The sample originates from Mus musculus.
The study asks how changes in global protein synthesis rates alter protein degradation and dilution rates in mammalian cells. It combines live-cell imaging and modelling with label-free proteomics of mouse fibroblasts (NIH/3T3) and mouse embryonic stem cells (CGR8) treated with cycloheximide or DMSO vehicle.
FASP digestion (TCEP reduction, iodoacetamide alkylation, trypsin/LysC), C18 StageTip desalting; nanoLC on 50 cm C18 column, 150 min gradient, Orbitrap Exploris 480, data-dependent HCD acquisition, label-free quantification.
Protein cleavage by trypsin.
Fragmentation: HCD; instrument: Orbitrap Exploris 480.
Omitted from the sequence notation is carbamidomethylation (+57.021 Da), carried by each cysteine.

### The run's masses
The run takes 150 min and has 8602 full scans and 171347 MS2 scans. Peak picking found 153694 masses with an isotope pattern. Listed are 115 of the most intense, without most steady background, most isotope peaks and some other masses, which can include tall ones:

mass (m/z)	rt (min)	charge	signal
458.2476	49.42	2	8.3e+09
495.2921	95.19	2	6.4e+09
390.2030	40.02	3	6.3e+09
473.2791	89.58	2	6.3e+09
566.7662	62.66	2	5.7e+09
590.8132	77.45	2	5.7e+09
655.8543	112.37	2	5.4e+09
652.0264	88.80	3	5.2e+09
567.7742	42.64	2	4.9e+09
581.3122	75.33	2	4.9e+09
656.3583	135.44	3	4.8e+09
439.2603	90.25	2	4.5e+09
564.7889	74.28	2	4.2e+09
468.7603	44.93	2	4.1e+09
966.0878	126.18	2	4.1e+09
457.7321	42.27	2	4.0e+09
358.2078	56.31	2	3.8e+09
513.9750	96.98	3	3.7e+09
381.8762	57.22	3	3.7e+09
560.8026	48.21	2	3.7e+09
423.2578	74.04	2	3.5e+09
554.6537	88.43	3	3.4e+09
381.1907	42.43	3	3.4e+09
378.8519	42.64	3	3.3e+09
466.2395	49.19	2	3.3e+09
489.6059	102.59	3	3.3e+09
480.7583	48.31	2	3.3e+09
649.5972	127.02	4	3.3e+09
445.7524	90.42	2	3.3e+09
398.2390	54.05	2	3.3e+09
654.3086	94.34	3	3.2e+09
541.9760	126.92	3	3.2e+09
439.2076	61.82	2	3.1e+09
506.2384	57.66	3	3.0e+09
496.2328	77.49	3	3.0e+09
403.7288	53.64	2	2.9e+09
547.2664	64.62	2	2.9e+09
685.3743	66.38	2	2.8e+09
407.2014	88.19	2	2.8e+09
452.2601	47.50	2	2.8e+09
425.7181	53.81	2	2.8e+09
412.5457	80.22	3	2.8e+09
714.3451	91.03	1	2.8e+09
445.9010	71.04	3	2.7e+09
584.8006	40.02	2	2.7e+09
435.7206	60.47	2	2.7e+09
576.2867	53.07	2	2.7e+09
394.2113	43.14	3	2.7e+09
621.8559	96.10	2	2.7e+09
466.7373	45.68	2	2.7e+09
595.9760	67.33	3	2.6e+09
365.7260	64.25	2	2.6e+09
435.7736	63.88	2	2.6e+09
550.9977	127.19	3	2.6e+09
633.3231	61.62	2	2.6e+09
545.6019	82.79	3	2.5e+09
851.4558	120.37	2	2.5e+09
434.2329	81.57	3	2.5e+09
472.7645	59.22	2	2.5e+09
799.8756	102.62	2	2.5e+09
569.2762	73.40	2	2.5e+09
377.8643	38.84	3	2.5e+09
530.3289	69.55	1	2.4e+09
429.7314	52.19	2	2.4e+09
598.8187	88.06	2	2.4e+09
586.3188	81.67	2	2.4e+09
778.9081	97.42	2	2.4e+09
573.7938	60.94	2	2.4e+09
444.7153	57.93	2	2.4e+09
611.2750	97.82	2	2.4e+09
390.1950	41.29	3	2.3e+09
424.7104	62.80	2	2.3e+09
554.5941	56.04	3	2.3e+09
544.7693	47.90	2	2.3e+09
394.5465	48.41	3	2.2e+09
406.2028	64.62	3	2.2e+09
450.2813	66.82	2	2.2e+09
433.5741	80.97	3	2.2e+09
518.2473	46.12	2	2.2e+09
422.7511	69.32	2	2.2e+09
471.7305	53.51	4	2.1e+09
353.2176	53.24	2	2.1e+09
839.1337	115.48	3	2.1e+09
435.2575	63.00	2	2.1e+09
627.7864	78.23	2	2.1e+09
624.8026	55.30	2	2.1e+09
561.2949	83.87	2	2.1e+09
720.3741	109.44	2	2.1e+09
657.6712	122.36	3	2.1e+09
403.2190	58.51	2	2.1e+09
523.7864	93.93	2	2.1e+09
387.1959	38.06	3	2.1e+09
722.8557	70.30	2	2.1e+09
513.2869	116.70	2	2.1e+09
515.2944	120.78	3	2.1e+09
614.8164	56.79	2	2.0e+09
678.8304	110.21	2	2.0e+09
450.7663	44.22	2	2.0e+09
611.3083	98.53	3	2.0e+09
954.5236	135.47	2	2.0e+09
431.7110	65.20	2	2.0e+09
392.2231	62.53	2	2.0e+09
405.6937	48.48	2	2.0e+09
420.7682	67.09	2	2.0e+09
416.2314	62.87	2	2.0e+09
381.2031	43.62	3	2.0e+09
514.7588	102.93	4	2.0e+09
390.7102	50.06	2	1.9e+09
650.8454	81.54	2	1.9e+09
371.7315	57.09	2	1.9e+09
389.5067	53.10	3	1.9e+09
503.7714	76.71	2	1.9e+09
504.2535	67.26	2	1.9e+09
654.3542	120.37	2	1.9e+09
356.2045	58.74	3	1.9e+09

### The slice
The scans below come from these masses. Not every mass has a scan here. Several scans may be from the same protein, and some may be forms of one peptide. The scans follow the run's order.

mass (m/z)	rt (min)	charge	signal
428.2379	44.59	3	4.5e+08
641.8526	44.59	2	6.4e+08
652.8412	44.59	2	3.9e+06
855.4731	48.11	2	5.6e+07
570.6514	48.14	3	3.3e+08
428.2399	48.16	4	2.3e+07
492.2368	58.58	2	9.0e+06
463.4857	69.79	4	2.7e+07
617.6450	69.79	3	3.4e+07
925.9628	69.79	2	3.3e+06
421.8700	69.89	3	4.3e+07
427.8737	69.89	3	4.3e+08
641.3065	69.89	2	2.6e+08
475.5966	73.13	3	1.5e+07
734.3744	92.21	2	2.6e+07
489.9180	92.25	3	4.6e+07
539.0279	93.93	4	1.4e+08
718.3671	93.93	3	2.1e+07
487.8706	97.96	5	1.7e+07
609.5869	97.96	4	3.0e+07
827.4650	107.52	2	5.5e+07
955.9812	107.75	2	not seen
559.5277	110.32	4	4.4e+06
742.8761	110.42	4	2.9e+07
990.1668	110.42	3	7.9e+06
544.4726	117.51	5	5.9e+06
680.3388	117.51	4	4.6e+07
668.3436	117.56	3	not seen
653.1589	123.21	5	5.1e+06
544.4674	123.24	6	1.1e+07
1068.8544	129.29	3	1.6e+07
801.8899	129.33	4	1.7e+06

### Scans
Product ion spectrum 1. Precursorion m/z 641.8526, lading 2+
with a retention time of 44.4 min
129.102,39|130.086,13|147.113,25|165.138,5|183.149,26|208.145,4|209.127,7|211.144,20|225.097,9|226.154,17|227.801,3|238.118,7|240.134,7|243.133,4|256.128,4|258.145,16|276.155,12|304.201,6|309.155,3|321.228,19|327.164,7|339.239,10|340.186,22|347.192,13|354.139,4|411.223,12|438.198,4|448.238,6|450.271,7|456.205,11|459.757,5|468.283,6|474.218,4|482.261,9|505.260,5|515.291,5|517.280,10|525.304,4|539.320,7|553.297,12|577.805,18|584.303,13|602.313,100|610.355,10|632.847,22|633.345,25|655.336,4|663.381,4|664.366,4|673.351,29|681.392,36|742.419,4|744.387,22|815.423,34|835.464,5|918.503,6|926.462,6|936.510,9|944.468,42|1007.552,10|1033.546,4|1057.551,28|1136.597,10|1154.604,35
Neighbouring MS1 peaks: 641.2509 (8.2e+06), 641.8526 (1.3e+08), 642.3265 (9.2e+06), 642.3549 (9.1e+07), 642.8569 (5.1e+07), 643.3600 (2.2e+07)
Top candidate: KPLEAAAPGTAEK
Probability correct: 99%
Source protein: Serpin H1 (Serpinh1, P19324)
Peaks accounted for: 129.102 [y1-H2O], 130.086 [y1-NH3], 147.113 [y1], 183.149 [int(PL-CO)], 208.145 [b2-H2O], 209.127 [b2-NH3], 211.144 [int(PL)], 226.154 [b2], 238.118 [int(PGT-H2O)], 240.134 [int(AAP)], 243.133 [int(LE)], 256.128 [int(PGT)], 258.145 [y2-H2O], 276.155 [y2], 321.228 [b3-H2O], 327.164 [int(APGT)], 339.239 [b3], 340.186 [int(PLE)], 347.192 [y3], 411.223 [int(PLEA)], 448.238 [y4], 450.271 [b4-H2O], 456.205 [int(PGTAE)], 459.757 [b10-H2O^2], 468.283 [b4], 482.261 [int(PLEAA)], 505.260 [y5], 539.320 [b5], 553.297 [int(PLEAAA)], 577.805 [y12^2], 584.303 [y6-H2O], 602.313 [y6], 610.355 [b6], 632.847 [precursor-H2O^2], 633.345 [precursor-NH3^2], 655.336 [y7-H2O], 663.381 [b7-H2O], 664.366 [b7-NH3], 673.351 [y7], 681.392 [b7], 744.387 [y8], 815.423 [y9], 835.464 [b9], 918.503 [b10-H2O], 926.462 [y10-H2O], 936.510 [b10], 944.468 [y10], 1007.552 [b11], 1057.551 [y11], 1136.597 [b12], 1154.604 [y12]

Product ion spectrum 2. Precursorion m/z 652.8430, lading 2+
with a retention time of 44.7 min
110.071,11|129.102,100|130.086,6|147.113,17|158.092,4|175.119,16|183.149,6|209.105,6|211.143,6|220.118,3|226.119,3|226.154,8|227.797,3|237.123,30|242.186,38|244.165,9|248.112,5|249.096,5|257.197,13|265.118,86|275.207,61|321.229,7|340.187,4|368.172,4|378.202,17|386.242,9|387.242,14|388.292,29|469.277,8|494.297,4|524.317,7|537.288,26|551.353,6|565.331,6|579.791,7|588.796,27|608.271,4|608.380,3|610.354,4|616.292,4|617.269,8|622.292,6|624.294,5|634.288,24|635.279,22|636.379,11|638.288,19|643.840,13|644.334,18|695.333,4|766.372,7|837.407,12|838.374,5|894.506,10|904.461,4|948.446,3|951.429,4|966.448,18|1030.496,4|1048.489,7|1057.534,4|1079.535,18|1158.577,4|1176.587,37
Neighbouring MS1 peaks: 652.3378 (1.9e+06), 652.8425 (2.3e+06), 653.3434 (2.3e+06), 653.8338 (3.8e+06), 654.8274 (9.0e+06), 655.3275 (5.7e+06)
Relative to scan 1, this peptide measures about 21.98 Da heavier. The peaks in common include scan 1's b2, b6 and y1. Moved by the same mass: scan 1's b12 to 1158.577, y6 to 624.294, y7 to 695.333, y8 to 766.372, y9 to 837.407.
Top candidate: KPLEAAAPGTAEK with a sodium ion in place of a proton (+21.982 Da) (unlocalised)
Probability correct: 90%
Source protein: Serpin H1 (Serpinh1, P19324)
Peaks accounted for: 129.102 [y1-H2O], 130.086 [y1-NH3], 147.113 [y1], 226.119 [int(APG)], 226.154 [b2], 321.229 [b3-H2O], 340.187 [int(PLE)], 579.791 [b12^2], 588.796 [y12^2], 610.354 [b6], 624.294 [y6], 643.840 [precursor-H2O^2], 644.334 [precursor-NH3^2], 695.333 [y7], 766.372 [y8], 837.407 [y9], 948.446 [y10-H2O], 966.448 [y10], 1079.535 [y11], 1158.577 [b12], 1176.587 [y12]

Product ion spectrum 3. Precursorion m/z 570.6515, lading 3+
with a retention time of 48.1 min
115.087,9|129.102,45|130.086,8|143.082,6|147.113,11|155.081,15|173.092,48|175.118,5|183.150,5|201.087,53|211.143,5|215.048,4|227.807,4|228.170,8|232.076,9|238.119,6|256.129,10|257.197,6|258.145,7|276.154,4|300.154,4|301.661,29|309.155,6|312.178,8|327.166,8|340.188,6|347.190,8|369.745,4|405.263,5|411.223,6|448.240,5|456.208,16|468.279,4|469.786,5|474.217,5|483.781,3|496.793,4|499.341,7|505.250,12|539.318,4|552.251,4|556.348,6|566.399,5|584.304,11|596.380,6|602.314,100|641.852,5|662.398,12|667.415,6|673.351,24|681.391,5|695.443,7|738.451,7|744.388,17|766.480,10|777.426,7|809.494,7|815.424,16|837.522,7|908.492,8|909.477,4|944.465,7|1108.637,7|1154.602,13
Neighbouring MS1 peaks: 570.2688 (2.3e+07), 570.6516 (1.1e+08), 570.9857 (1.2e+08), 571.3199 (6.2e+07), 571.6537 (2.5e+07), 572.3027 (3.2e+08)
Compared with scan 1, the neutral mass is about 427.24 Da heavier. The peaks in common include that scan's y3, y4, y6, y7, y8, y9, y10 and y12. Shifted by that mass: scan 1's b3 to 766.480 (b7 here), b7 to 1108.637 (b11 here).
Top candidate: AEVKKPLEAAAPGTAEK
Probability correct: 99%
Source protein: Serpin H1 (Serpinh1, P19324)
Peaks accounted for: 115.087 [int(AA-CO)], 129.102 [y1-H2O], 130.086 [y1-NH3], 143.082 [int(AA)], 147.113 [y1], 155.081 [int(PG)], 173.092 [a2], 183.150 [int(PL-CO)], 201.087 [b2], 211.143 [int(PL)], 228.170 [int(VK)], 238.119 [int(PGT-H2O)], 256.129 [int(PGT)], 257.197 [int(KK)], 258.145 [y2-H2O], 276.154 [y2], 300.154 [b3], 301.661 [y6^2], 327.166 [int(APGT)], 340.188 [int(PLE)], 347.190 [y3], 411.223 [b4-NH3], 448.240 [y4], 456.208 [int(PGTAE)], 468.279 [int(KPLE)], 483.781 [b9^2], 539.318 [b5-NH3], 556.348 [b5], 584.304 [y6-H2O], 602.314 [y6], 641.852 [y13^2], 673.351 [y7], 744.388 [y8], 766.480 [b7], 815.424 [y9], 944.465 [y10], 1108.637 [b11], 1154.602 [y12]

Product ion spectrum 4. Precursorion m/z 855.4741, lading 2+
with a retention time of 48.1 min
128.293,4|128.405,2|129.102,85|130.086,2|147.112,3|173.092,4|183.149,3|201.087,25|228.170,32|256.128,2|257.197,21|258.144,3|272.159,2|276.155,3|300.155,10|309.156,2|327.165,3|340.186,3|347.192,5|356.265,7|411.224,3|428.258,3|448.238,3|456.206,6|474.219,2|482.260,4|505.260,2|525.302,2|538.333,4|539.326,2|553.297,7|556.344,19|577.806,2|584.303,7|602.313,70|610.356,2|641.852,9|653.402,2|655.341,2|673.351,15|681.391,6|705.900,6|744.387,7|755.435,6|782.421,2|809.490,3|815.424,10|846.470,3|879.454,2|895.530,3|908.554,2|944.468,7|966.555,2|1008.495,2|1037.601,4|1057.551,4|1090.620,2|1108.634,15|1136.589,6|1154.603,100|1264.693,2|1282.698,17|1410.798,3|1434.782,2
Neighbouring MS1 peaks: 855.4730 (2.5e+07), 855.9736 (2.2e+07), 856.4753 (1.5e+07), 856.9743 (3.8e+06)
The same neutral mass as scan 3, in a different charge state and at about the same time. The peaks in common include scan 3's y4, y6, y7, y8, y9, y10, y12 and y13^2.
Top candidate: AEVKKPLEAAAPGTAEK
Probability correct: 99%
Source protein: Serpin H1 (Serpinh1, P19324)
Peaks accounted for: 129.102 [y1-H2O], 130.086 [y1-NH3], 147.112 [y1], 173.092 [a2], 201.087 [b2], 228.170 [int(VK)], 256.128 [int(PGT)], 257.197 [int(KK)], 258.144 [y2-H2O], 272.159 [a3], 276.155 [y2], 300.155 [b3], 327.165 [int(APGT)], 340.186 [int(PLE)], 347.192 [y3], 356.265 [int(VKK)], 411.224 [b4-NH3], 448.238 [y4], 456.206 [int(PGTAE)], 482.260 [int(PLEAA)], 505.260 [y5], 538.333 [b5-H2O], 553.297 [int(PLEAAA)], 556.344 [b5], 577.806 [y12^2], 584.303 [y6-H2O], 602.313 [y6], 641.852 [y13^2], 653.402 [b6], 655.341 [y7-H2O], 673.351 [y7], 705.900 [y14^2], 744.387 [y8], 755.435 [y15^2], 782.421 [b16^2], 815.424 [y9], 846.470 [precursor-H2O^2], 895.530 [b8], 944.468 [y10], 966.555 [b9], 1037.601 [b10], 1057.551 [y11], 1090.620 [b11-H2O], 1108.634 [b11], 1136.589 [y12-H2O], 1154.603 [y12], 1264.693 [y13-H2O], 1282.698 [y13], 1410.798 [y14], 1434.782 [b15]

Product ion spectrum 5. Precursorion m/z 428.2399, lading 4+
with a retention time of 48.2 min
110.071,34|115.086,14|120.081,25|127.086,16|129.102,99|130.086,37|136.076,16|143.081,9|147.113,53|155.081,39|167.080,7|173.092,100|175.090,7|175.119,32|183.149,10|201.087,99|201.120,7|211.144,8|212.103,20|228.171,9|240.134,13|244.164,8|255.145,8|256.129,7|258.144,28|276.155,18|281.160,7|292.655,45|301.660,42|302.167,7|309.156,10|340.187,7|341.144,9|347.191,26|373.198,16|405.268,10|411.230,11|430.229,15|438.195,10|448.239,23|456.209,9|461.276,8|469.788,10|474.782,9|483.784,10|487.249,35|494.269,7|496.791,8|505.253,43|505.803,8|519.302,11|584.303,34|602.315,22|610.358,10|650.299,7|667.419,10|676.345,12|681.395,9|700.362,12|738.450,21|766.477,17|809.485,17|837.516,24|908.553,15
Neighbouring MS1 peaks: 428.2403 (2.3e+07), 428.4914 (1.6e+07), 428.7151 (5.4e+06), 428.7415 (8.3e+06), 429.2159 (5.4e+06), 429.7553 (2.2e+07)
Same neutral mass as scan 3, at another charge and at about the same time. The peaks in common include that scan's b7, b9^2, y1, y2, y3, y4, y6 and y6^2.
Top candidate: AEVKKPLEAAAPGTAEK
Probability correct: 99%
Source protein: Serpin H1 (Serpinh1, P19324)
Peaks accounted for: 115.086 [int(AA-CO)], 127.086 [int(PG-CO)], 129.102 [y1-H2O], 130.086 [y1-NH3], 143.081 [int(AA)], 147.113 [y1], 155.081 [int(PG)], 173.092 [a2], 183.149 [int(PL-CO)], 201.087 [b2], 211.144 [int(PL)], 228.171 [int(VK)], 240.134 [int(AAP)], 256.129 [int(PGT)], 258.144 [y2-H2O], 276.155 [y2], 292.655 [y6-H2O^2], 301.660 [y6^2], 340.187 [int(PLE)], 347.191 [y3], 430.229 [y4-H2O], 448.239 [y4], 456.209 [int(PGTAE)], 474.782 [b9-H2O^2], 483.784 [b9^2], 487.249 [y5-H2O], 519.302 [b10^2], 584.303 [y6-H2O], 602.315 [y6], 766.477 [b7]

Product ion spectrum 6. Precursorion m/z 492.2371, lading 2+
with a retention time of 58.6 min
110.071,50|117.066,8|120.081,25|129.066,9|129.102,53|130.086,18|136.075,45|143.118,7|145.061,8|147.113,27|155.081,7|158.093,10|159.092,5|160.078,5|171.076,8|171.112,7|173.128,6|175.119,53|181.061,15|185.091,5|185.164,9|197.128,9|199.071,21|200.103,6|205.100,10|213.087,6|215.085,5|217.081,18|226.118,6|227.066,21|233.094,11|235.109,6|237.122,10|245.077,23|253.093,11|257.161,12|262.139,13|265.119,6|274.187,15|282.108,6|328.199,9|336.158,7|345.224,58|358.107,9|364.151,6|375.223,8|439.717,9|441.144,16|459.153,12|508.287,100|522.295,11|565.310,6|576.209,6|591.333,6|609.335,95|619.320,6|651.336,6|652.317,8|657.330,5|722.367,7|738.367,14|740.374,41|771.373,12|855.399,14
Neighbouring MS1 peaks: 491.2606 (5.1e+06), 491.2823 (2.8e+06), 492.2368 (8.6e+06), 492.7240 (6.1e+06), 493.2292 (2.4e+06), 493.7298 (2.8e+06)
Top candidate: not identified
Part of the spectrum fits: EDMTYAVR (2+), giving 175.119 [y1], 245.077 [b2], 274.187 [y2], 345.224 [y3], 508.287 [y4], 609.335 [y5], 740.374 [y6], 855.399 [y7]

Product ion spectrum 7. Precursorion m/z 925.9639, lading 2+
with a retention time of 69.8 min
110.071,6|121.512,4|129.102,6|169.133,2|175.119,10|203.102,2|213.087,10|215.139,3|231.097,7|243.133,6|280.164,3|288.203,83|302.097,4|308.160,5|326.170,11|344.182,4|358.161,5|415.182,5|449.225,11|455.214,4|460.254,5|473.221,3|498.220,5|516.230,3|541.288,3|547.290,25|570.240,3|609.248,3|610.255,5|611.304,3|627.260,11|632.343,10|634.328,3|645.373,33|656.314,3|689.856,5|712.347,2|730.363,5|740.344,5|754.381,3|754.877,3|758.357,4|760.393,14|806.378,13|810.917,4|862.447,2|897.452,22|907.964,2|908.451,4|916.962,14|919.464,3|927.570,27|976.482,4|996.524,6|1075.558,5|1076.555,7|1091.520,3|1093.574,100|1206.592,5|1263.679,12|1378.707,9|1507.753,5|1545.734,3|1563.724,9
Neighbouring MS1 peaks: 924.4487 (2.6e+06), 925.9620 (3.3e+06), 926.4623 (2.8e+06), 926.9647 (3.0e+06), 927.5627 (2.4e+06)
Top candidate: ETLEDGLPVHDGKGDIR
Probability correct: 99%
Source protein: Heme oxygenase 2 (Hmox2, O70252)
Peaks accounted for: 110.071 [Imm-H], 175.119 [y1], 203.102 [a2], 213.087 [b2-H2O], 215.139 [int(TL)], 231.097 [b2], 243.133 [int(LE)], 288.203 [y2], 302.097 [int(EDG)], 326.170 [b3-H2O], 344.182 [b3], 358.161 [int(LED)], 415.182 [int(LEDG)], 449.225 [y8^2], 455.214 [b4-H2O], 460.254 [y4], 473.221 [b4], 547.290 [y10^2], 570.240 [b5-H2O], 627.260 [b6-H2O], 632.343 [y12^2], 634.328 [int(PVHDGK)], 645.373 [y6], 689.856 [y13^2], 730.363 [a7], 740.344 [b7-H2O], 754.381 [y14^2], 754.877 [y14^2+i], 758.357 [b7], 760.393 [y7], 810.917 [y15^2], 897.452 [y8], 916.962 [precursor-H2O^2], 996.524 [y9], 1075.558 [y10-H2O], 1076.555 [y10-NH3], 1093.574 [y10], 1263.679 [y12], 1378.707 [y13], 1507.753 [y14], 1563.724 [b15]

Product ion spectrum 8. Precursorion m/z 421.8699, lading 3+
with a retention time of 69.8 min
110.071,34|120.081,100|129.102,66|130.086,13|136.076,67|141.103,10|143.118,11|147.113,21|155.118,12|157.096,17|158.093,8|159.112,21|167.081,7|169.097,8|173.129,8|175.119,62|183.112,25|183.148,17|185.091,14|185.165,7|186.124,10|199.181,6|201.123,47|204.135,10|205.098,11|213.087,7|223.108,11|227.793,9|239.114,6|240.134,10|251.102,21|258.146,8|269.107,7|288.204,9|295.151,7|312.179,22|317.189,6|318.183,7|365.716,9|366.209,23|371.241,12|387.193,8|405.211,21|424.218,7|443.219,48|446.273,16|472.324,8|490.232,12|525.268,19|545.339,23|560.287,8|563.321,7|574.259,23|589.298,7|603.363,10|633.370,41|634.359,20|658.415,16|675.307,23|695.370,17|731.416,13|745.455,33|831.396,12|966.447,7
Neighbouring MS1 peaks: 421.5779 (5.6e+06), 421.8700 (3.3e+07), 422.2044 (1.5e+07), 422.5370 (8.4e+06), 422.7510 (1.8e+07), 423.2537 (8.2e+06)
Top candidate: SYT[-18.0106]VGVTMMHR
Probability correct: 85%
Source protein: Serpin H1 (Serpinh1, P19324)
Peaks accounted for: 110.071 [Imm-H], 136.076 [Imm-Y], 158.093 [y1-NH3], 175.119 [y1], 223.108 [a2], 240.134 [int(T[-18.0106]VG)], 251.102 [b2], 258.146 [int(GVT)], 295.151 [y2-NH3], 312.179 [y2], 443.219 [y3], 490.232 [b5], 574.259 [y4], 589.298 [b6], 675.307 [y5], 831.396 [y7]

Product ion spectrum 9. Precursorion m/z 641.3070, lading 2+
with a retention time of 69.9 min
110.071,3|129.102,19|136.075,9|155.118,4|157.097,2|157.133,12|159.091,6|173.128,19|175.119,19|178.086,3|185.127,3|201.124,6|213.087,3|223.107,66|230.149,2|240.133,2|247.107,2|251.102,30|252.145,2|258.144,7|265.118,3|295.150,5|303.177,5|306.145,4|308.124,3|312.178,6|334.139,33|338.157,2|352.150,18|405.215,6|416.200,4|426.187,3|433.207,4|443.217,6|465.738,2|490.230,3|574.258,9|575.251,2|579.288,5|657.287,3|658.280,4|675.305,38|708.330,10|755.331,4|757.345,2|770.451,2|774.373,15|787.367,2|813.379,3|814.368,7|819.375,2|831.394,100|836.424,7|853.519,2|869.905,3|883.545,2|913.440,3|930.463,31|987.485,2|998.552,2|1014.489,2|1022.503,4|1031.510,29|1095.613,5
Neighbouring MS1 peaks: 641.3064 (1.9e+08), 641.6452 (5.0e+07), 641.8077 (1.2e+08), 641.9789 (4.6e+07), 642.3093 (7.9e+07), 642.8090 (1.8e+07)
Against scan 8, the neutral mass is about 18.01 Da heavier. The peaks in common include scan 8's b2, y1, y2, y3, y4, y5 and y7.
Top candidate: SYTVGVTMMHR
Probability correct: 99%
Source protein: Serpin H1 (Serpinh1, P19324)
Peaks accounted for: 110.071 [Imm-H], 129.102 [int(VG-CO)], 136.075 [Imm-Y], 157.097 [int(VG)], 173.128 [int(TV-CO)], 175.119 [y1], 201.124 [int(TV)], 223.107 [a2], 240.133 [int(TVG-H2O)], 247.107 [int(YT-H2O)], 251.102 [b2], 258.144 [int(TVG)], 265.118 [int(YT)], 295.150 [y2-NH3], 312.178 [y2], 334.139 [b3-H2O], 338.157 [y5^2], 352.150 [b3], 416.200 [y7^2], 426.187 [y3-NH3], 433.207 [b4-H2O], 443.217 [y3], 465.738 [y8^2], 490.230 [b5-H2O], 574.258 [y4], 658.280 [y5-NH3], 675.305 [y5], 757.345 [y6-NH3], 774.373 [y6], 813.379 [y7-H2O], 814.368 [y7-NH3], 831.394 [y7], 913.440 [y8-NH3], 930.463 [y8], 1014.489 [y9-NH3], 1031.510 [y9]
Probably co-isolated: AITKDENEWKEFEQR (3+), giving 185.127 [b2], 303.177 [y2], 579.288 [y4], 708.330 [y5], 836.424 [y6], 1022.503 [y7]

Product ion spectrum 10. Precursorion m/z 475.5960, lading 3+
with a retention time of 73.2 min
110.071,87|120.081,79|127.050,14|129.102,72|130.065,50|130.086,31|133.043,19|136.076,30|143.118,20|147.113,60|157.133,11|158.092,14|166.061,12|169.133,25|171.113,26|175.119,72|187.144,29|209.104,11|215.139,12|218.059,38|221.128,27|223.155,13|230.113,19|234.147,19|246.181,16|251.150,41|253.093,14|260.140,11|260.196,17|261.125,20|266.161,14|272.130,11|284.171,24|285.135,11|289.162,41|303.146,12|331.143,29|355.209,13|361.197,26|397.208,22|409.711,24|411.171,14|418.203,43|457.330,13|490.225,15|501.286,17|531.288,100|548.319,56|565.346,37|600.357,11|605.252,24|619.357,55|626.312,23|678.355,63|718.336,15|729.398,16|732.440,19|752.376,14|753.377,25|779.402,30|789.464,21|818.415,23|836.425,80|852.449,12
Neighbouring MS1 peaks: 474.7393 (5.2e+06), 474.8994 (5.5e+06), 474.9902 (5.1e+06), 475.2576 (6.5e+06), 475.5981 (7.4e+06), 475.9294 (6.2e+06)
Top candidate: KLQMVEMPLAHK
Probability correct: 99%
Source protein: Serpin H1 (Serpinh1, P19324)
Peaks accounted for: 110.071 [Imm-H], 129.102 [y1-H2O], 130.086 [y1-NH3], 147.113 [y1], 266.161 [y2-H2O], 284.171 [y2], 355.209 [y3], 501.286 [b4], 548.319 [y5-NH3], 565.346 [y5], 600.357 [b5], 729.398 [b6]

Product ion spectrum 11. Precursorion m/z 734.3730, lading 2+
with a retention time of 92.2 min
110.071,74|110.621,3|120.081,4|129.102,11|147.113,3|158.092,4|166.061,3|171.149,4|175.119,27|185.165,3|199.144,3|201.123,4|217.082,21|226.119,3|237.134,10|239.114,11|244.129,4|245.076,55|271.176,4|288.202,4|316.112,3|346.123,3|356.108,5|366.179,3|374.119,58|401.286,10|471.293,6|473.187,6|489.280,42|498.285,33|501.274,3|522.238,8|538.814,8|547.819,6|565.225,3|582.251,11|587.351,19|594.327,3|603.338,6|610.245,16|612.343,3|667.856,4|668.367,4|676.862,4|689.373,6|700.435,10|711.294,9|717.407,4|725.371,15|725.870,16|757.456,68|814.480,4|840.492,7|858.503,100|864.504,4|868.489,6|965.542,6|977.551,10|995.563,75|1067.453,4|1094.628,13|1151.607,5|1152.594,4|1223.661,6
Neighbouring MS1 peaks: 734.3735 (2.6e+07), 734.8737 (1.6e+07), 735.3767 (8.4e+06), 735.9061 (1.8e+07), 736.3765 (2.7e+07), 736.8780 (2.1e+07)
Top candidate: DEEVHTGLGELLR
Probability correct: 99%
Source protein: Serpin H1 (Serpinh1, P19324)
Peaks accounted for: 110.071 [Imm-H], 158.092 [y1-NH3], 175.119 [y1], 217.082 [a2], 237.134 [int(VH)], 239.114 [int(HT)], 245.076 [b2], 271.176 [y2-NH3], 288.202 [y2], 346.123 [a3], 356.108 [b3-H2O], 366.179 [int(EVH)], 374.119 [b3], 401.286 [y3], 473.187 [b4], 489.280 [y9-H2O^2], 498.285 [y9^2], 538.814 [y10-H2O^2], 547.819 [y10^2], 582.251 [a5], 587.351 [y5], 603.338 [y11-H2O^2], 610.245 [b5], 612.343 [y11^2], 667.856 [y12-H2O^2], 676.862 [y12^2], 700.435 [y6], 711.294 [b6], 725.371 [precursor-H2O^2], 725.870 [precursor-H2O^2+i], 757.456 [y7], 840.492 [y8-H2O], 858.503 [y8], 977.551 [y9-H2O], 995.563 [y9], 1067.453 [b10], 1094.628 [y10]

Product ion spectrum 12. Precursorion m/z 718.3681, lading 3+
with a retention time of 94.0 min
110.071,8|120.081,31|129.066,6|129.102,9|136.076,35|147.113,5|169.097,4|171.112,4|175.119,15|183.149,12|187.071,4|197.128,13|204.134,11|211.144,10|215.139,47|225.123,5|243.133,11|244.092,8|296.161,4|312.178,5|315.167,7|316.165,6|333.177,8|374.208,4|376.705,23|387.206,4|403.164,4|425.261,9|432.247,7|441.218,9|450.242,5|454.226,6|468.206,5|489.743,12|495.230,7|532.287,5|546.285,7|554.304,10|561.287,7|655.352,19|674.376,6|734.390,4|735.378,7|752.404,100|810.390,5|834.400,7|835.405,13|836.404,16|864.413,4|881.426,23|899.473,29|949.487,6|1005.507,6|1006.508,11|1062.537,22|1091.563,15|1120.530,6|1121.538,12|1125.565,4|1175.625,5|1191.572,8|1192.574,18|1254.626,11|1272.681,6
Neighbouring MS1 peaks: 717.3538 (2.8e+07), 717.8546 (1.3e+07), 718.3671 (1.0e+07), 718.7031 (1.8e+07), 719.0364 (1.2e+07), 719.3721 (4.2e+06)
Top candidate: NKDHPAFAPLYFPTELHR
Probability correct: 98%
Source protein: Heme oxygenase 2 (Hmox2, O70252)
Peaks accounted for: 110.071 [Imm-H], 120.081 [Imm-F], 136.076 [Imm-Y], 169.097 [int(PA)], 175.119 [y1], 183.149 [int(PL-CO)], 211.144 [int(PL)], 312.178 [y2], 316.165 [int(PAF)], 374.208 [int(PLY)], 376.705 [y6^2], 387.206 [int(PAFA)], 425.261 [y3], 441.218 [b8^2], 450.242 [y7^2], 489.743 [b9^2], 495.230 [b4], 546.285 [b10^2], 554.304 [y4], 655.352 [y5], 734.390 [y6-H2O], 735.378 [y6-NH3], 752.404 [y6], 810.390 [b7], 881.426 [b8], 899.473 [y7], 1062.537 [y8], 1091.563 [b10], 1175.625 [y9], 1254.626 [b11], 1272.681 [y10]
Probably co-isolated: EIADGLCLEVEGK (2+), giving 147.113 [y1], 204.134 [y2], 243.133 [b2], 333.177 [y3], 432.247 [y4], 561.287 [y5], 674.376 [y6], 834.400 [y7]

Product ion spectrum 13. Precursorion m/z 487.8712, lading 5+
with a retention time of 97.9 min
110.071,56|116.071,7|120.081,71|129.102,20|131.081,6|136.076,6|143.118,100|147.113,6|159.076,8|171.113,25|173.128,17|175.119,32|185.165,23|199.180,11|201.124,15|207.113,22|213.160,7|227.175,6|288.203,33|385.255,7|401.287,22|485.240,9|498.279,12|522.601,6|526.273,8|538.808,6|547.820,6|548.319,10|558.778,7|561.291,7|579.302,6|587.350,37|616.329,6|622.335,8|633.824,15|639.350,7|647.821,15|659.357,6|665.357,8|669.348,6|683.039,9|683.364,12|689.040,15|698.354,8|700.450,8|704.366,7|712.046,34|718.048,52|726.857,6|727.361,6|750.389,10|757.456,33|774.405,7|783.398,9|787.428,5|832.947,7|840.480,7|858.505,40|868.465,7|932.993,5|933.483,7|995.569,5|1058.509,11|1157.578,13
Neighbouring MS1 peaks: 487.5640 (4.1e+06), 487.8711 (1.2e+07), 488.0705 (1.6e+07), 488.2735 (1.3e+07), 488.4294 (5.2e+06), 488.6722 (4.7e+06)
Relative to scan 11, the neutral mass is about 967.59 Da heavier. Recurring here: that scan's y2, y3, y5, y7, y8, y9, y9^2 and y10^2.
Top candidate: AVLSAEKLRDEEVHTGLGELLR
Probability correct: 99%
Source protein: Serpin H1 (Serpinh1, P19324)
Peaks accounted for: 110.071 [Imm-H], 131.081 [int(SA-CO)], 143.118 [a2], 159.076 [int(SA)], 171.113 [b2], 173.128 [int(LS-CO)], 175.119 [y1], 185.165 [int(VL-CO)], 199.180 [int(LL-CO)], 201.124 [int(LS)], 213.160 [int(VL)], 227.175 [int(LL)], 288.203 [y2], 401.287 [y3], 498.279 [y9^2], 538.808 [y10-H2O^2], 547.820 [y10^2], 579.302 [b16^3], 587.350 [y5], 665.357 [y17^3], 689.040 [y18^3], 718.048 [y19^3], 757.456 [y7], 858.505 [y8], 995.569 [y9]

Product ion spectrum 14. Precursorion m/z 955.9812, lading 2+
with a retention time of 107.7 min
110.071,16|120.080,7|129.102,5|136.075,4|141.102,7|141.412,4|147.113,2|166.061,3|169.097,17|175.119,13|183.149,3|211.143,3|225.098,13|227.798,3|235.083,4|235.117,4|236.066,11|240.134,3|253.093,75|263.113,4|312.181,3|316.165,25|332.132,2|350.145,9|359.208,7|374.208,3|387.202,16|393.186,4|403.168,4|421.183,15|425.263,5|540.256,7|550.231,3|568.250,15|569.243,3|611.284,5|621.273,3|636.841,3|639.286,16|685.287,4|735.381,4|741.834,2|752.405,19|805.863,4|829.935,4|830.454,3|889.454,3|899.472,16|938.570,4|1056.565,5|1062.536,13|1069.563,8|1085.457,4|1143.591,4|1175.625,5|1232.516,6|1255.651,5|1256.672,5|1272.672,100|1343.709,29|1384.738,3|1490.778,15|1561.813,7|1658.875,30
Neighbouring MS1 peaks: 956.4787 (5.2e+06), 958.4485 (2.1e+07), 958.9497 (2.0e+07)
Relative to scan 12, the neutral mass is about 242.13 Da lighter. Shared peaks include that scan's y1, y2, y3, y6, y7, y8, y9 and y10. Shifted by that mass: that scan's b4 to 253.093 (b2 here), b7 to 568.250 (b5 here), b8 to 639.286 (b6 here).
Top candidate: DHPAFAPLYFPTELHR
Probability correct: 99%
Source protein: Heme oxygenase 2 (Hmox2, O70252)
Peaks accounted for: 110.071 [Imm-H], 120.080 [Imm-F], 136.075 [Imm-Y], 141.102 [int(PA-CO)], 169.097 [int(PA)], 175.119 [y1], 183.149 [int(PL-CO)], 211.143 [int(PL)], 225.098 [a2], 235.083 [b2-H2O], 235.117 [int(HP)], 253.093 [b2], 312.181 [y2], 316.165 [int(PAF)], 332.132 [b3-H2O], 350.145 [b3], 374.208 [int(PLY)], 387.202 [int(PAFA)], 393.186 [a4], 403.168 [b4-H2O], 421.183 [b4], 425.263 [y3], 540.256 [a5], 568.250 [b5], 621.273 [b6-H2O], 636.841 [y10^2], 639.286 [b6], 735.381 [y6-NH3], 752.405 [y6], 829.935 [y14^2], 889.454 [y15-H2O^2], 899.472 [y7], 1062.536 [y8], 1175.625 [y9], 1255.651 [y10-NH3], 1272.672 [y10], 1343.709 [y11], 1490.778 [y12], 1561.813 [y13], 1658.875 [y14]

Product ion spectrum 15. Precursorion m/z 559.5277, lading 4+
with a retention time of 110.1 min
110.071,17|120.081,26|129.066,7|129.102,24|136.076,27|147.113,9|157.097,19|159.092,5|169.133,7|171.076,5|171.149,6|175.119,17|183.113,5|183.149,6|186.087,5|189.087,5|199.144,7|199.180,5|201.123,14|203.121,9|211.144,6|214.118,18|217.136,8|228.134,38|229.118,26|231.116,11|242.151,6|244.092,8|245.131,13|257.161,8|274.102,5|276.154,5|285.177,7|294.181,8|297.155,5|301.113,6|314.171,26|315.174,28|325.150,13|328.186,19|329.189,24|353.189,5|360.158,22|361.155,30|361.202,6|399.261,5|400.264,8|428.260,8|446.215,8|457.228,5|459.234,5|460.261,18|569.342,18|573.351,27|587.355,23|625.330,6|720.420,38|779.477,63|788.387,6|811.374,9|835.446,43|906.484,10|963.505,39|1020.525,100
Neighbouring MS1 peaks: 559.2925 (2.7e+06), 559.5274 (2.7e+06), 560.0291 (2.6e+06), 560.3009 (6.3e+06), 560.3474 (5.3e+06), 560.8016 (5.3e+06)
Top candidate: TDGALLVNAM[+15.9949]FFKPHWDEK
Probability correct: 60%
Source protein: Serpin H1 (Serpinh1, P19324), if the peptide is right
Peaks accounted for: 110.071 [Imm-H], 120.081 [Imm-F], 129.102 [y1-H2O], 147.113 [y1], 159.092 [Imm-W], 189.087 [a2], 274.102 [b3], 276.154 [y2], 811.374 [y6]

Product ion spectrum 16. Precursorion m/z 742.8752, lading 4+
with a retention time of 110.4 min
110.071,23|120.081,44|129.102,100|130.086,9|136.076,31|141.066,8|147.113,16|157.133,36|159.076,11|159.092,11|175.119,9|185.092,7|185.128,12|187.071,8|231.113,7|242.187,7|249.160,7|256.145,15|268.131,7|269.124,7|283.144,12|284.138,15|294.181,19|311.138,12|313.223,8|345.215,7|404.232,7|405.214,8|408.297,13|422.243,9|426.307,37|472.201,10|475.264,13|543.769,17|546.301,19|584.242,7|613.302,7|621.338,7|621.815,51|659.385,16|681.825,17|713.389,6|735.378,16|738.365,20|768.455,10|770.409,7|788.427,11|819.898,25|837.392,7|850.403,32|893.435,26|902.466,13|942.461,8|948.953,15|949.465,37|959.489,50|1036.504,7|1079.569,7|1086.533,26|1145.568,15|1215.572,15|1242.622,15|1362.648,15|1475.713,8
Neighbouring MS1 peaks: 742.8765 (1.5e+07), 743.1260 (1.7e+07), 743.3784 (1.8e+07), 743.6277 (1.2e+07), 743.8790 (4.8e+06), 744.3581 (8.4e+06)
Top candidate: ALKLPSTGEGTQFYLFEHVDNAQQFK
Probability correct: 99%
Source protein: Heme oxygenase 2 (Hmox2, O70252)
Peaks accounted for: 110.071 [Imm-H], 120.081 [Imm-F], 129.102 [y1-H2O], 130.086 [y1-NH3], 136.076 [Imm-Y], 141.066 [int(TG-H2O)], 147.113 [y1], 157.133 [a2], 159.076 [int(TG)], 185.092 [int(PS)], 185.128 [b2], 187.071 [int(GE)], 242.187 [int(LK)], 283.144 [int(FY-CO)], 294.181 [y2], 311.138 [int(FY)], 313.223 [b3], 404.232 [y3-H2O], 405.214 [y3-NH3], 408.297 [b4-H2O], 422.243 [y3], 426.307 [b4], 472.201 [int(PSTGE)], 543.769 [y9^2], 621.338 [y5], 681.825 [y11^2], 735.378 [y6], 738.365 [y12^2], 768.455 [b8], 819.898 [y13^2], 850.403 [y7], 893.435 [y14^2], 948.953 [y15-NH3^2], 949.465 [y8], 1036.504 [y17^2], 1086.533 [y9], 1215.572 [y10], 1362.648 [y11], 1475.713 [y12]

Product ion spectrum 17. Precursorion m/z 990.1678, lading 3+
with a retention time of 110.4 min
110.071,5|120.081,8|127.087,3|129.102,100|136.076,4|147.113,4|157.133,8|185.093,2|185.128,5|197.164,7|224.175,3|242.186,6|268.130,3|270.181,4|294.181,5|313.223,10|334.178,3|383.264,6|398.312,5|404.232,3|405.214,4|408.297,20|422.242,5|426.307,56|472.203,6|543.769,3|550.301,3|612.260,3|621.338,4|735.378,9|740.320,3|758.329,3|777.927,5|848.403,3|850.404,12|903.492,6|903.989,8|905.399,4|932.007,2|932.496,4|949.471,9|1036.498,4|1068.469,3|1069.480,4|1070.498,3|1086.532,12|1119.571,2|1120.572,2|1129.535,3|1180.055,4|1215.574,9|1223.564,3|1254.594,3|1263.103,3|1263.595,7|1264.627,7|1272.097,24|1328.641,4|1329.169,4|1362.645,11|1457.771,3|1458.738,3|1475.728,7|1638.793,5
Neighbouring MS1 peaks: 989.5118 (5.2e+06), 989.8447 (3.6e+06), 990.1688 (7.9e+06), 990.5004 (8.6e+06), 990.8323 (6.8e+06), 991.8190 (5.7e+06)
Same neutral mass as scan 16, at another charge and at about the same time. Recurring here: scan 16's y7, y8, y9, y9^2, y10, y11, y12 and y17^2.
Top candidate: ALKLPSTGEGTQFYLFEHVDNAQQFK
Probability correct: 99%
Source protein: Heme oxygenase 2 (Hmox2, O70252)
Peaks accounted for: 110.071 [Imm-H], 120.081 [Imm-F], 129.102 [y1-H2O], 136.076 [Imm-Y], 147.113 [y1], 157.133 [a2], 185.093 [int(PS)], 185.128 [b2], 242.186 [int(LK)], 294.181 [y2], 313.223 [b3], 398.312 [a4], 404.232 [y3-H2O], 405.214 [y3-NH3], 408.297 [b4-H2O], 422.242 [y3], 426.307 [b4], 472.203 [int(PSTGE)], 543.769 [y9^2], 550.301 [y4], 621.338 [y5], 735.378 [y6], 850.404 [y7], 949.471 [y8], 1036.498 [y17^2], 1086.532 [y9], 1129.535 [y19^2], 1180.055 [y20^2], 1215.574 [y10], 1223.564 [y21^2], 1272.097 [y22^2], 1328.641 [y23^2], 1362.645 [y11], 1475.728 [y12], 1638.793 [y13]

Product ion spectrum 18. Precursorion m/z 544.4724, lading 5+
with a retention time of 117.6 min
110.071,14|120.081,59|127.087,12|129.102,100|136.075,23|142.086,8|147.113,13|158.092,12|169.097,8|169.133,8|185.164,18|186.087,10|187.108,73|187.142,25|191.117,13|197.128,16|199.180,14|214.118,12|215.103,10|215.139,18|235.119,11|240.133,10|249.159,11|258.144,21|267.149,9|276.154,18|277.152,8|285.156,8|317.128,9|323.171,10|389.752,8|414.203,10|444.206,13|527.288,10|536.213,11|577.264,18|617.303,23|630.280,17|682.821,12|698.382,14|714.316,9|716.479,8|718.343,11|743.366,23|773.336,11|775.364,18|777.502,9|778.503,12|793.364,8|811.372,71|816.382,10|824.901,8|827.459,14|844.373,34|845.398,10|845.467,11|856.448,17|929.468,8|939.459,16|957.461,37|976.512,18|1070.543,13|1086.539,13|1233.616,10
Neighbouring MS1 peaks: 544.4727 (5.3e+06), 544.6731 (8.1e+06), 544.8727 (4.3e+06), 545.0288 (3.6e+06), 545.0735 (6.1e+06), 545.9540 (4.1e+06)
Top candidate: DVERTDGALLVNAMFFKPHWDEK
Probability correct: 99%
Source protein: Serpin H1 (Serpinh1, P19324)
Peaks accounted for: 110.071 [Imm-H], 120.081 [Imm-F], 129.102 [y1-H2O], 147.113 [y1], 158.092 [int(NA-CO)], 186.087 [int(NA)], 187.108 [a2], 214.118 [int(VN)], 215.103 [b2], 235.119 [int(PH)], 258.144 [y2-H2O], 276.154 [y2], 285.156 [int(VNA)], 317.128 [int(NAM)], 577.264 [y4], 617.303 [y9^2], 682.821 [y10^2], 714.316 [y5], 718.343 [y11^2], 743.366 [b14^2], 773.336 [b7], 775.364 [y12^2], 793.364 [y6-H2O], 811.372 [y6], 816.382 [y13-NH3^2], 824.901 [y13^2], 844.373 [b8], 929.468 [y15-NH3^2], 939.459 [y7], 957.461 [b9], 1070.543 [b10], 1086.539 [y8], 1233.616 [y9]

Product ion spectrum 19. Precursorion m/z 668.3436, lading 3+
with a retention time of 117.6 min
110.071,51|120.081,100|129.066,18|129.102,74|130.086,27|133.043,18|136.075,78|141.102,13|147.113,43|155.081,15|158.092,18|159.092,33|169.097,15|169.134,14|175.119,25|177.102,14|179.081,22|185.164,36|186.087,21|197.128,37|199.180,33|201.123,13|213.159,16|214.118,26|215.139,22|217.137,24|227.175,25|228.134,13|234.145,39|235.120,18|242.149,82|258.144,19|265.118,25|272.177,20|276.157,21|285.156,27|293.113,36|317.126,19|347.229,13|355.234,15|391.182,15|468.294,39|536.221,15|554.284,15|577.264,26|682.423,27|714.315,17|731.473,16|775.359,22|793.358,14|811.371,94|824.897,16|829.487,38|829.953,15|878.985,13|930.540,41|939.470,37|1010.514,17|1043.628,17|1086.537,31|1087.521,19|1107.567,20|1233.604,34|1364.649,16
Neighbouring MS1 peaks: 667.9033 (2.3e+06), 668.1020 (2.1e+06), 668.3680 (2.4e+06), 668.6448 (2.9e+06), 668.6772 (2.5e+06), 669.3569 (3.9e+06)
Relative to scan 18, the neutral mass is about 715.32 Da lighter. The peaks in common include that scan's y4, y5, y6, y7, y8, y9, y12^2 and y13^2. Shifted by that mass: that scan's b9 to 242.149 (b3 here), b10 to 355.234 (b4 here).
Top candidate: GALLVNAMFFKPHWDEK
Probability correct: 99%
Source protein: Serpin H1 (Serpinh1, P19324)
Peaks accounted for: 110.071 [Imm-H], 120.081 [Imm-F], 129.066 [b2], 129.102 [y1-H2O], 130.086 [y1-NH3], 147.113 [y1], 158.092 [int(NA-CO)], 159.092 [Imm-W], 185.164 [int(LV-CO)], 186.087 [int(NA)], 199.180 [int(LL-CO)], 213.159 [int(LV)], 214.118 [int(VN)], 227.175 [int(LL)], 235.120 [int(PH)], 242.149 [b3], 258.144 [y2-H2O], 276.157 [y2], 285.156 [int(VNA)], 317.126 [int(NAM)], 355.234 [b4], 391.182 [y3], 577.264 [y4], 714.315 [y5], 775.359 [y12^2], 793.358 [y6-H2O], 811.371 [y6], 824.897 [y13^2], 939.470 [y7], 1086.537 [y8], 1233.604 [y9], 1364.649 [y10]

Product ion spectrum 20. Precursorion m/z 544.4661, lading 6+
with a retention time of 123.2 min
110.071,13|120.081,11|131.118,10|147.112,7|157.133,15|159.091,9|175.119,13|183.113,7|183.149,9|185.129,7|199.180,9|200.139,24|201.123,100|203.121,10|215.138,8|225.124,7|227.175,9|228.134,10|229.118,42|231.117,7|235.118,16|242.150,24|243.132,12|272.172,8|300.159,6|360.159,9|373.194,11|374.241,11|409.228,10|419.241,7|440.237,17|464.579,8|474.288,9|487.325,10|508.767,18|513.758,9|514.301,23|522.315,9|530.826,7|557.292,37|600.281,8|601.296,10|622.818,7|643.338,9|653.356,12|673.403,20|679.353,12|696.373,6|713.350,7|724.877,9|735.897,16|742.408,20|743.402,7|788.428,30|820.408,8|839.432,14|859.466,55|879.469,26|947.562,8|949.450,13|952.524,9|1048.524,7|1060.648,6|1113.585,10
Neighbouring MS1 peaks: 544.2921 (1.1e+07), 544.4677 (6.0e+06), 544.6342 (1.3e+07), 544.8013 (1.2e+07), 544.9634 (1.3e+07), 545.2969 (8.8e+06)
Top candidate: LQMVEMPLAHKLSSLIILMPHHVEPLER
Probability correct: 99%
Source protein: Serpin H1 (Serpinh1, P19324)
Peaks accounted for: 110.071 [Imm-H], 175.119 [y1], 225.124 [b2-NH3], 242.150 [b2], 360.159 [int(MVE)], 373.194 [b3], 419.241 [int(PLAH)], 440.237 [y7^2], 508.767 [y8^2], 514.301 [y4], 557.292 [y9^2], 601.296 [b5], 622.818 [y10^2], 643.338 [y5], 679.353 [y11^2], 696.373 [b12^2], 735.897 [y12^2], 742.408 [y6], 879.469 [y7], 1113.585 [y9]

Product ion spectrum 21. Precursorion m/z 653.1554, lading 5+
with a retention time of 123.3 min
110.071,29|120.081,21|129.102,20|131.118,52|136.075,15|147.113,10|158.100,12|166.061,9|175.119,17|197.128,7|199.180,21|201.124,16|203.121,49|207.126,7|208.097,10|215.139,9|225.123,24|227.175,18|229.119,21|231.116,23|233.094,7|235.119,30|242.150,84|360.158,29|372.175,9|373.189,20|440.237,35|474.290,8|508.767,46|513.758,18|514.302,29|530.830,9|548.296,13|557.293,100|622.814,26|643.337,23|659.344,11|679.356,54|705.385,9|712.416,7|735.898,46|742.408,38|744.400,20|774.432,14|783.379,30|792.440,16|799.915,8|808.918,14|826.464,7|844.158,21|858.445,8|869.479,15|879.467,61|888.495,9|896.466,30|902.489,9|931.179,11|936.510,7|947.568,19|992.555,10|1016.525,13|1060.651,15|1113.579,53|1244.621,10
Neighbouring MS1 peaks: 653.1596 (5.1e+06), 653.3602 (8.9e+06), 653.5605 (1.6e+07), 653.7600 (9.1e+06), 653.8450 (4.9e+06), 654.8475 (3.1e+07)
Same neutral mass as scan 20, in a different charge state and at about the same time. Shared peaks include scan 20's y7, y7^2, y8^2, y9, y9^2, y10^2, y11^2 and y12^2.
Top candidate: LQMVEMPLAHKLSSLIILMPHHVEPLER
Probability correct: 99%
Source protein: Serpin H1 (Serpinh1, P19324)
Peaks accounted for: 110.071 [Imm-H], 175.119 [y1], 199.180 [int(LI-CO)], 201.124 [int(LS)], 203.121 [int(MV-CO)], 207.126 [int(PH-CO)], 225.123 [b2-NH3], 227.175 [int(LI)], 229.119 [int(VE)], 231.116 [int(MV)], 235.119 [int(PH)], 242.150 [b2], 360.158 [int(MVE)], 372.175 [int(PHH)], 373.189 [b3], 440.237 [y7^2], 508.767 [y8^2], 514.302 [y4], 557.293 [y9^2], 622.814 [y10^2], 643.337 [y5], 679.356 [y11^2], 735.898 [y12^2], 742.408 [y6], 792.440 [y13^2], 879.467 [y7], 992.555 [y17^2], 1016.525 [y8], 1113.579 [y9], 1244.621 [y10]

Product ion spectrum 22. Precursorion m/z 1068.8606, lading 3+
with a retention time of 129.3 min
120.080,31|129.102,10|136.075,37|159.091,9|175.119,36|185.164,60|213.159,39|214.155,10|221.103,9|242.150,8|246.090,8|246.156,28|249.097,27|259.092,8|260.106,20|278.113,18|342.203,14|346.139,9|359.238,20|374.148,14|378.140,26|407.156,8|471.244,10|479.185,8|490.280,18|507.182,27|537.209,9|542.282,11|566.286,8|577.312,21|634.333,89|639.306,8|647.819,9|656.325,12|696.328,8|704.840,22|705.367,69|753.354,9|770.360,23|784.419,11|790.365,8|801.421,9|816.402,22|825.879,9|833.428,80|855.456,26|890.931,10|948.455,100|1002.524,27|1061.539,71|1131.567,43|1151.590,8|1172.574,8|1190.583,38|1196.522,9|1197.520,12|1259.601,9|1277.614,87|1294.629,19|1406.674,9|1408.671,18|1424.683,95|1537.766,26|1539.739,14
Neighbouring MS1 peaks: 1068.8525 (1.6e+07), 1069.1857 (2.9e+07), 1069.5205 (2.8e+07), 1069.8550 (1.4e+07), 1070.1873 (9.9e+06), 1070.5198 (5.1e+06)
Top candidate: IVEEANKAFEYNMQIFSELDQAGSMLAR
Probability correct: 90%
Source protein: Heme oxygenase 2 (Hmox2, O70252)
Peaks accounted for: 120.080 [Imm-F], 136.075 [Imm-Y], 175.119 [y1], 185.164 [a2], 213.159 [b2], 214.155 [int(QI-CO)], 242.150 [int(QI)], 246.090 [int(NM)], 246.156 [y2], 259.092 [int(EE)], 260.106 [int(MQ)], 278.113 [int(YN)], 342.203 [b3], 359.238 [y3], 374.148 [int(NMQ)], 407.156 [int(EYN)], 471.244 [b4], 490.280 [y4], 537.209 [int(YNMQ)], 542.282 [b5], 566.286 [b10^2], 577.312 [y5], 634.333 [y6], 639.306 [y12^2], 647.819 [b11^2], 656.325 [b6], 696.328 [b12-NH3^2], 704.840 [b12^2], 705.367 [y7], 770.360 [b13^2], 784.419 [b7], 816.402 [y8-NH3], 825.879 [b14-NH3^2], 833.428 [y8], 855.456 [b8], 890.931 [b15^2], 948.455 [y9], 1002.524 [b9], 1061.539 [y10], 1131.567 [b10], 1172.574 [y11-H2O], 1190.583 [y11], 1259.601 [y12-H2O], 1277.614 [y12], 1294.629 [b11], 1406.674 [y13-H2O], 1408.671 [b12], 1424.683 [y13], 1537.766 [y14]

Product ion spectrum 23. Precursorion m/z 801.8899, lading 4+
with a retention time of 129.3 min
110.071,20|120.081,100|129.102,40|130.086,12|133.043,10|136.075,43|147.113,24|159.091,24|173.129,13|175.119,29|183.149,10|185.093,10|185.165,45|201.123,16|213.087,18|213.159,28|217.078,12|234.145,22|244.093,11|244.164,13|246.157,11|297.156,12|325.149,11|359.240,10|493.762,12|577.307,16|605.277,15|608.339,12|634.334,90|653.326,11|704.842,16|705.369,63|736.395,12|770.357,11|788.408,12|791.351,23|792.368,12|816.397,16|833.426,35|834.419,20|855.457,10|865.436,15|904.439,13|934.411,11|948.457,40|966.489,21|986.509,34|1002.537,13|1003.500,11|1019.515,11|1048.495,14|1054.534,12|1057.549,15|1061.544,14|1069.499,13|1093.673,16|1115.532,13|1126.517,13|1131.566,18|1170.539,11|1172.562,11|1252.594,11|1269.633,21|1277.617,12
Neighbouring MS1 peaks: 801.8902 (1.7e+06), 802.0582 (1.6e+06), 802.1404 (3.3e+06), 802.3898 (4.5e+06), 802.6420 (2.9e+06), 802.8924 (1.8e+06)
Same neutral mass as scan 22, at another charge and at about the same time. Shared peaks include that scan's y3, y5, y6, y7, y8, y9, y10 and y12.
Top candidate: IVEEANKAFEYNMQIFSELDQAGSMLAR
Probability correct: 99%
Source protein: Heme oxygenase 2 (Hmox2, O70252)
Peaks accounted for: 120.081 [Imm-F], 136.075 [Imm-Y], 175.119 [y1], 185.165 [a2], 213.159 [b2], 244.093 [int(DQ)], 246.157 [y2], 359.240 [y3], 577.307 [y5], 634.334 [y6], 704.842 [b12^2], 705.369 [y7], 770.357 [b13^2], 816.397 [y8-NH3], 833.426 [y8], 855.457 [b8], 948.457 [y9], 1002.537 [b9], 1061.544 [y10], 1131.566 [b10], 1172.562 [y11-H2O], 1277.617 [y12]

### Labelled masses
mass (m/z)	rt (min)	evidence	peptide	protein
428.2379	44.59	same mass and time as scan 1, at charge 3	KPLEAAAPGTAEK	Serpinh1
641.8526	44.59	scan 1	KPLEAAAPGTAEK	Serpinh1
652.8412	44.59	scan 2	KPLEAAAPGTAEK, carrying a sodium ion in place of a proton (+21.982 Da) at an undetermined site	Serpinh1
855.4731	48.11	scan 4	AEVKKPLEAAAPGTAEK	Serpinh1
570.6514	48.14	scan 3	AEVKKPLEAAAPGTAEK	Serpinh1
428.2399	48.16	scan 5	AEVKKPLEAAAPGTAEK	Serpinh1
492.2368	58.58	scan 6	unknown	-
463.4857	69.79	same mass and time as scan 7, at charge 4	ETLEDGLPVHDGKGDIR	Hmox2
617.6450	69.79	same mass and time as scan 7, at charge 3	ETLEDGLPVHDGKGDIR	Hmox2
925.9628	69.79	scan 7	ETLEDGLPVHDGKGDIR	Hmox2
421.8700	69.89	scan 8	SYT[-18.0106]VGVTMMHR	Serpinh1
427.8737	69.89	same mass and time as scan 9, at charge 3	SYTVGVTMMHR	Serpinh1
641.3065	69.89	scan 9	SYTVGVTMMHR	Serpinh1
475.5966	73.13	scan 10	KLQMVEMPLAHK	Serpinh1
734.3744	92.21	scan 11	DEEVHTGLGELLR	Serpinh1
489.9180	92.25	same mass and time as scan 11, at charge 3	DEEVHTGLGELLR	Serpinh1
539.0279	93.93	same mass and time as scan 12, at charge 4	NKDHPAFAPLYFPTELHR	Hmox2
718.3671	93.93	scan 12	NKDHPAFAPLYFPTELHR	Hmox2
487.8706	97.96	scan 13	AVLSAEKLRDEEVHTGLGELLR	Serpinh1
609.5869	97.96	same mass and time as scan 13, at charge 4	AVLSAEKLRDEEVHTGLGELLR	Serpinh1
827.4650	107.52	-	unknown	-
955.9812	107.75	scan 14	DHPAFAPLYFPTELHR	Hmox2
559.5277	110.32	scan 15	TDGALLVNAM[+15.9949]FFKPHWDEK (uncertain)	Serpinh1, if the peptide is right
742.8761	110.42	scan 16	ALKLPSTGEGTQFYLFEHVDNAQQFK	Hmox2
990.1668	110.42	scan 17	ALKLPSTGEGTQFYLFEHVDNAQQFK	Hmox2
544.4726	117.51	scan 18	DVERTDGALLVNAMFFKPHWDEK	Serpinh1
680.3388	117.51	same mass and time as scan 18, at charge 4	DVERTDGALLVNAMFFKPHWDEK	Serpinh1
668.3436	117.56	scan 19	GALLVNAMFFKPHWDEK	Serpinh1
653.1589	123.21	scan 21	LQMVEMPLAHKLSSLIILMPHHVEPLER	Serpinh1
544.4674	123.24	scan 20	LQMVEMPLAHKLSSLIILMPHHVEPLER	Serpinh1
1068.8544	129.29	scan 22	IVEEANKAFEYNMQIFSELDQAGSMLAR	Hmox2
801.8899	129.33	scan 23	IVEEANKAFEYNMQIFSELDQAGSMLAR	Hmox2

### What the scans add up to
- Scans 1, 2, 3, 4, 5, 8, 9, 10, 11, 13, 18, 19, 20 and 21: 9 peptides of Serpin H1 (Serpinh1, P19324). These scans cover residues 18-34, 94-115, 190-212, 228-238 and 251-279 of its 417 residues. Scan 15 may belong here too.
- Scans 7, 12, 14, 16, 17, 22 and 23: 5 peptides of Heme oxygenase 2 (Hmox2, O70252). These scans cover residues 87-104, 173-198 and 218-262 of its 315 residues.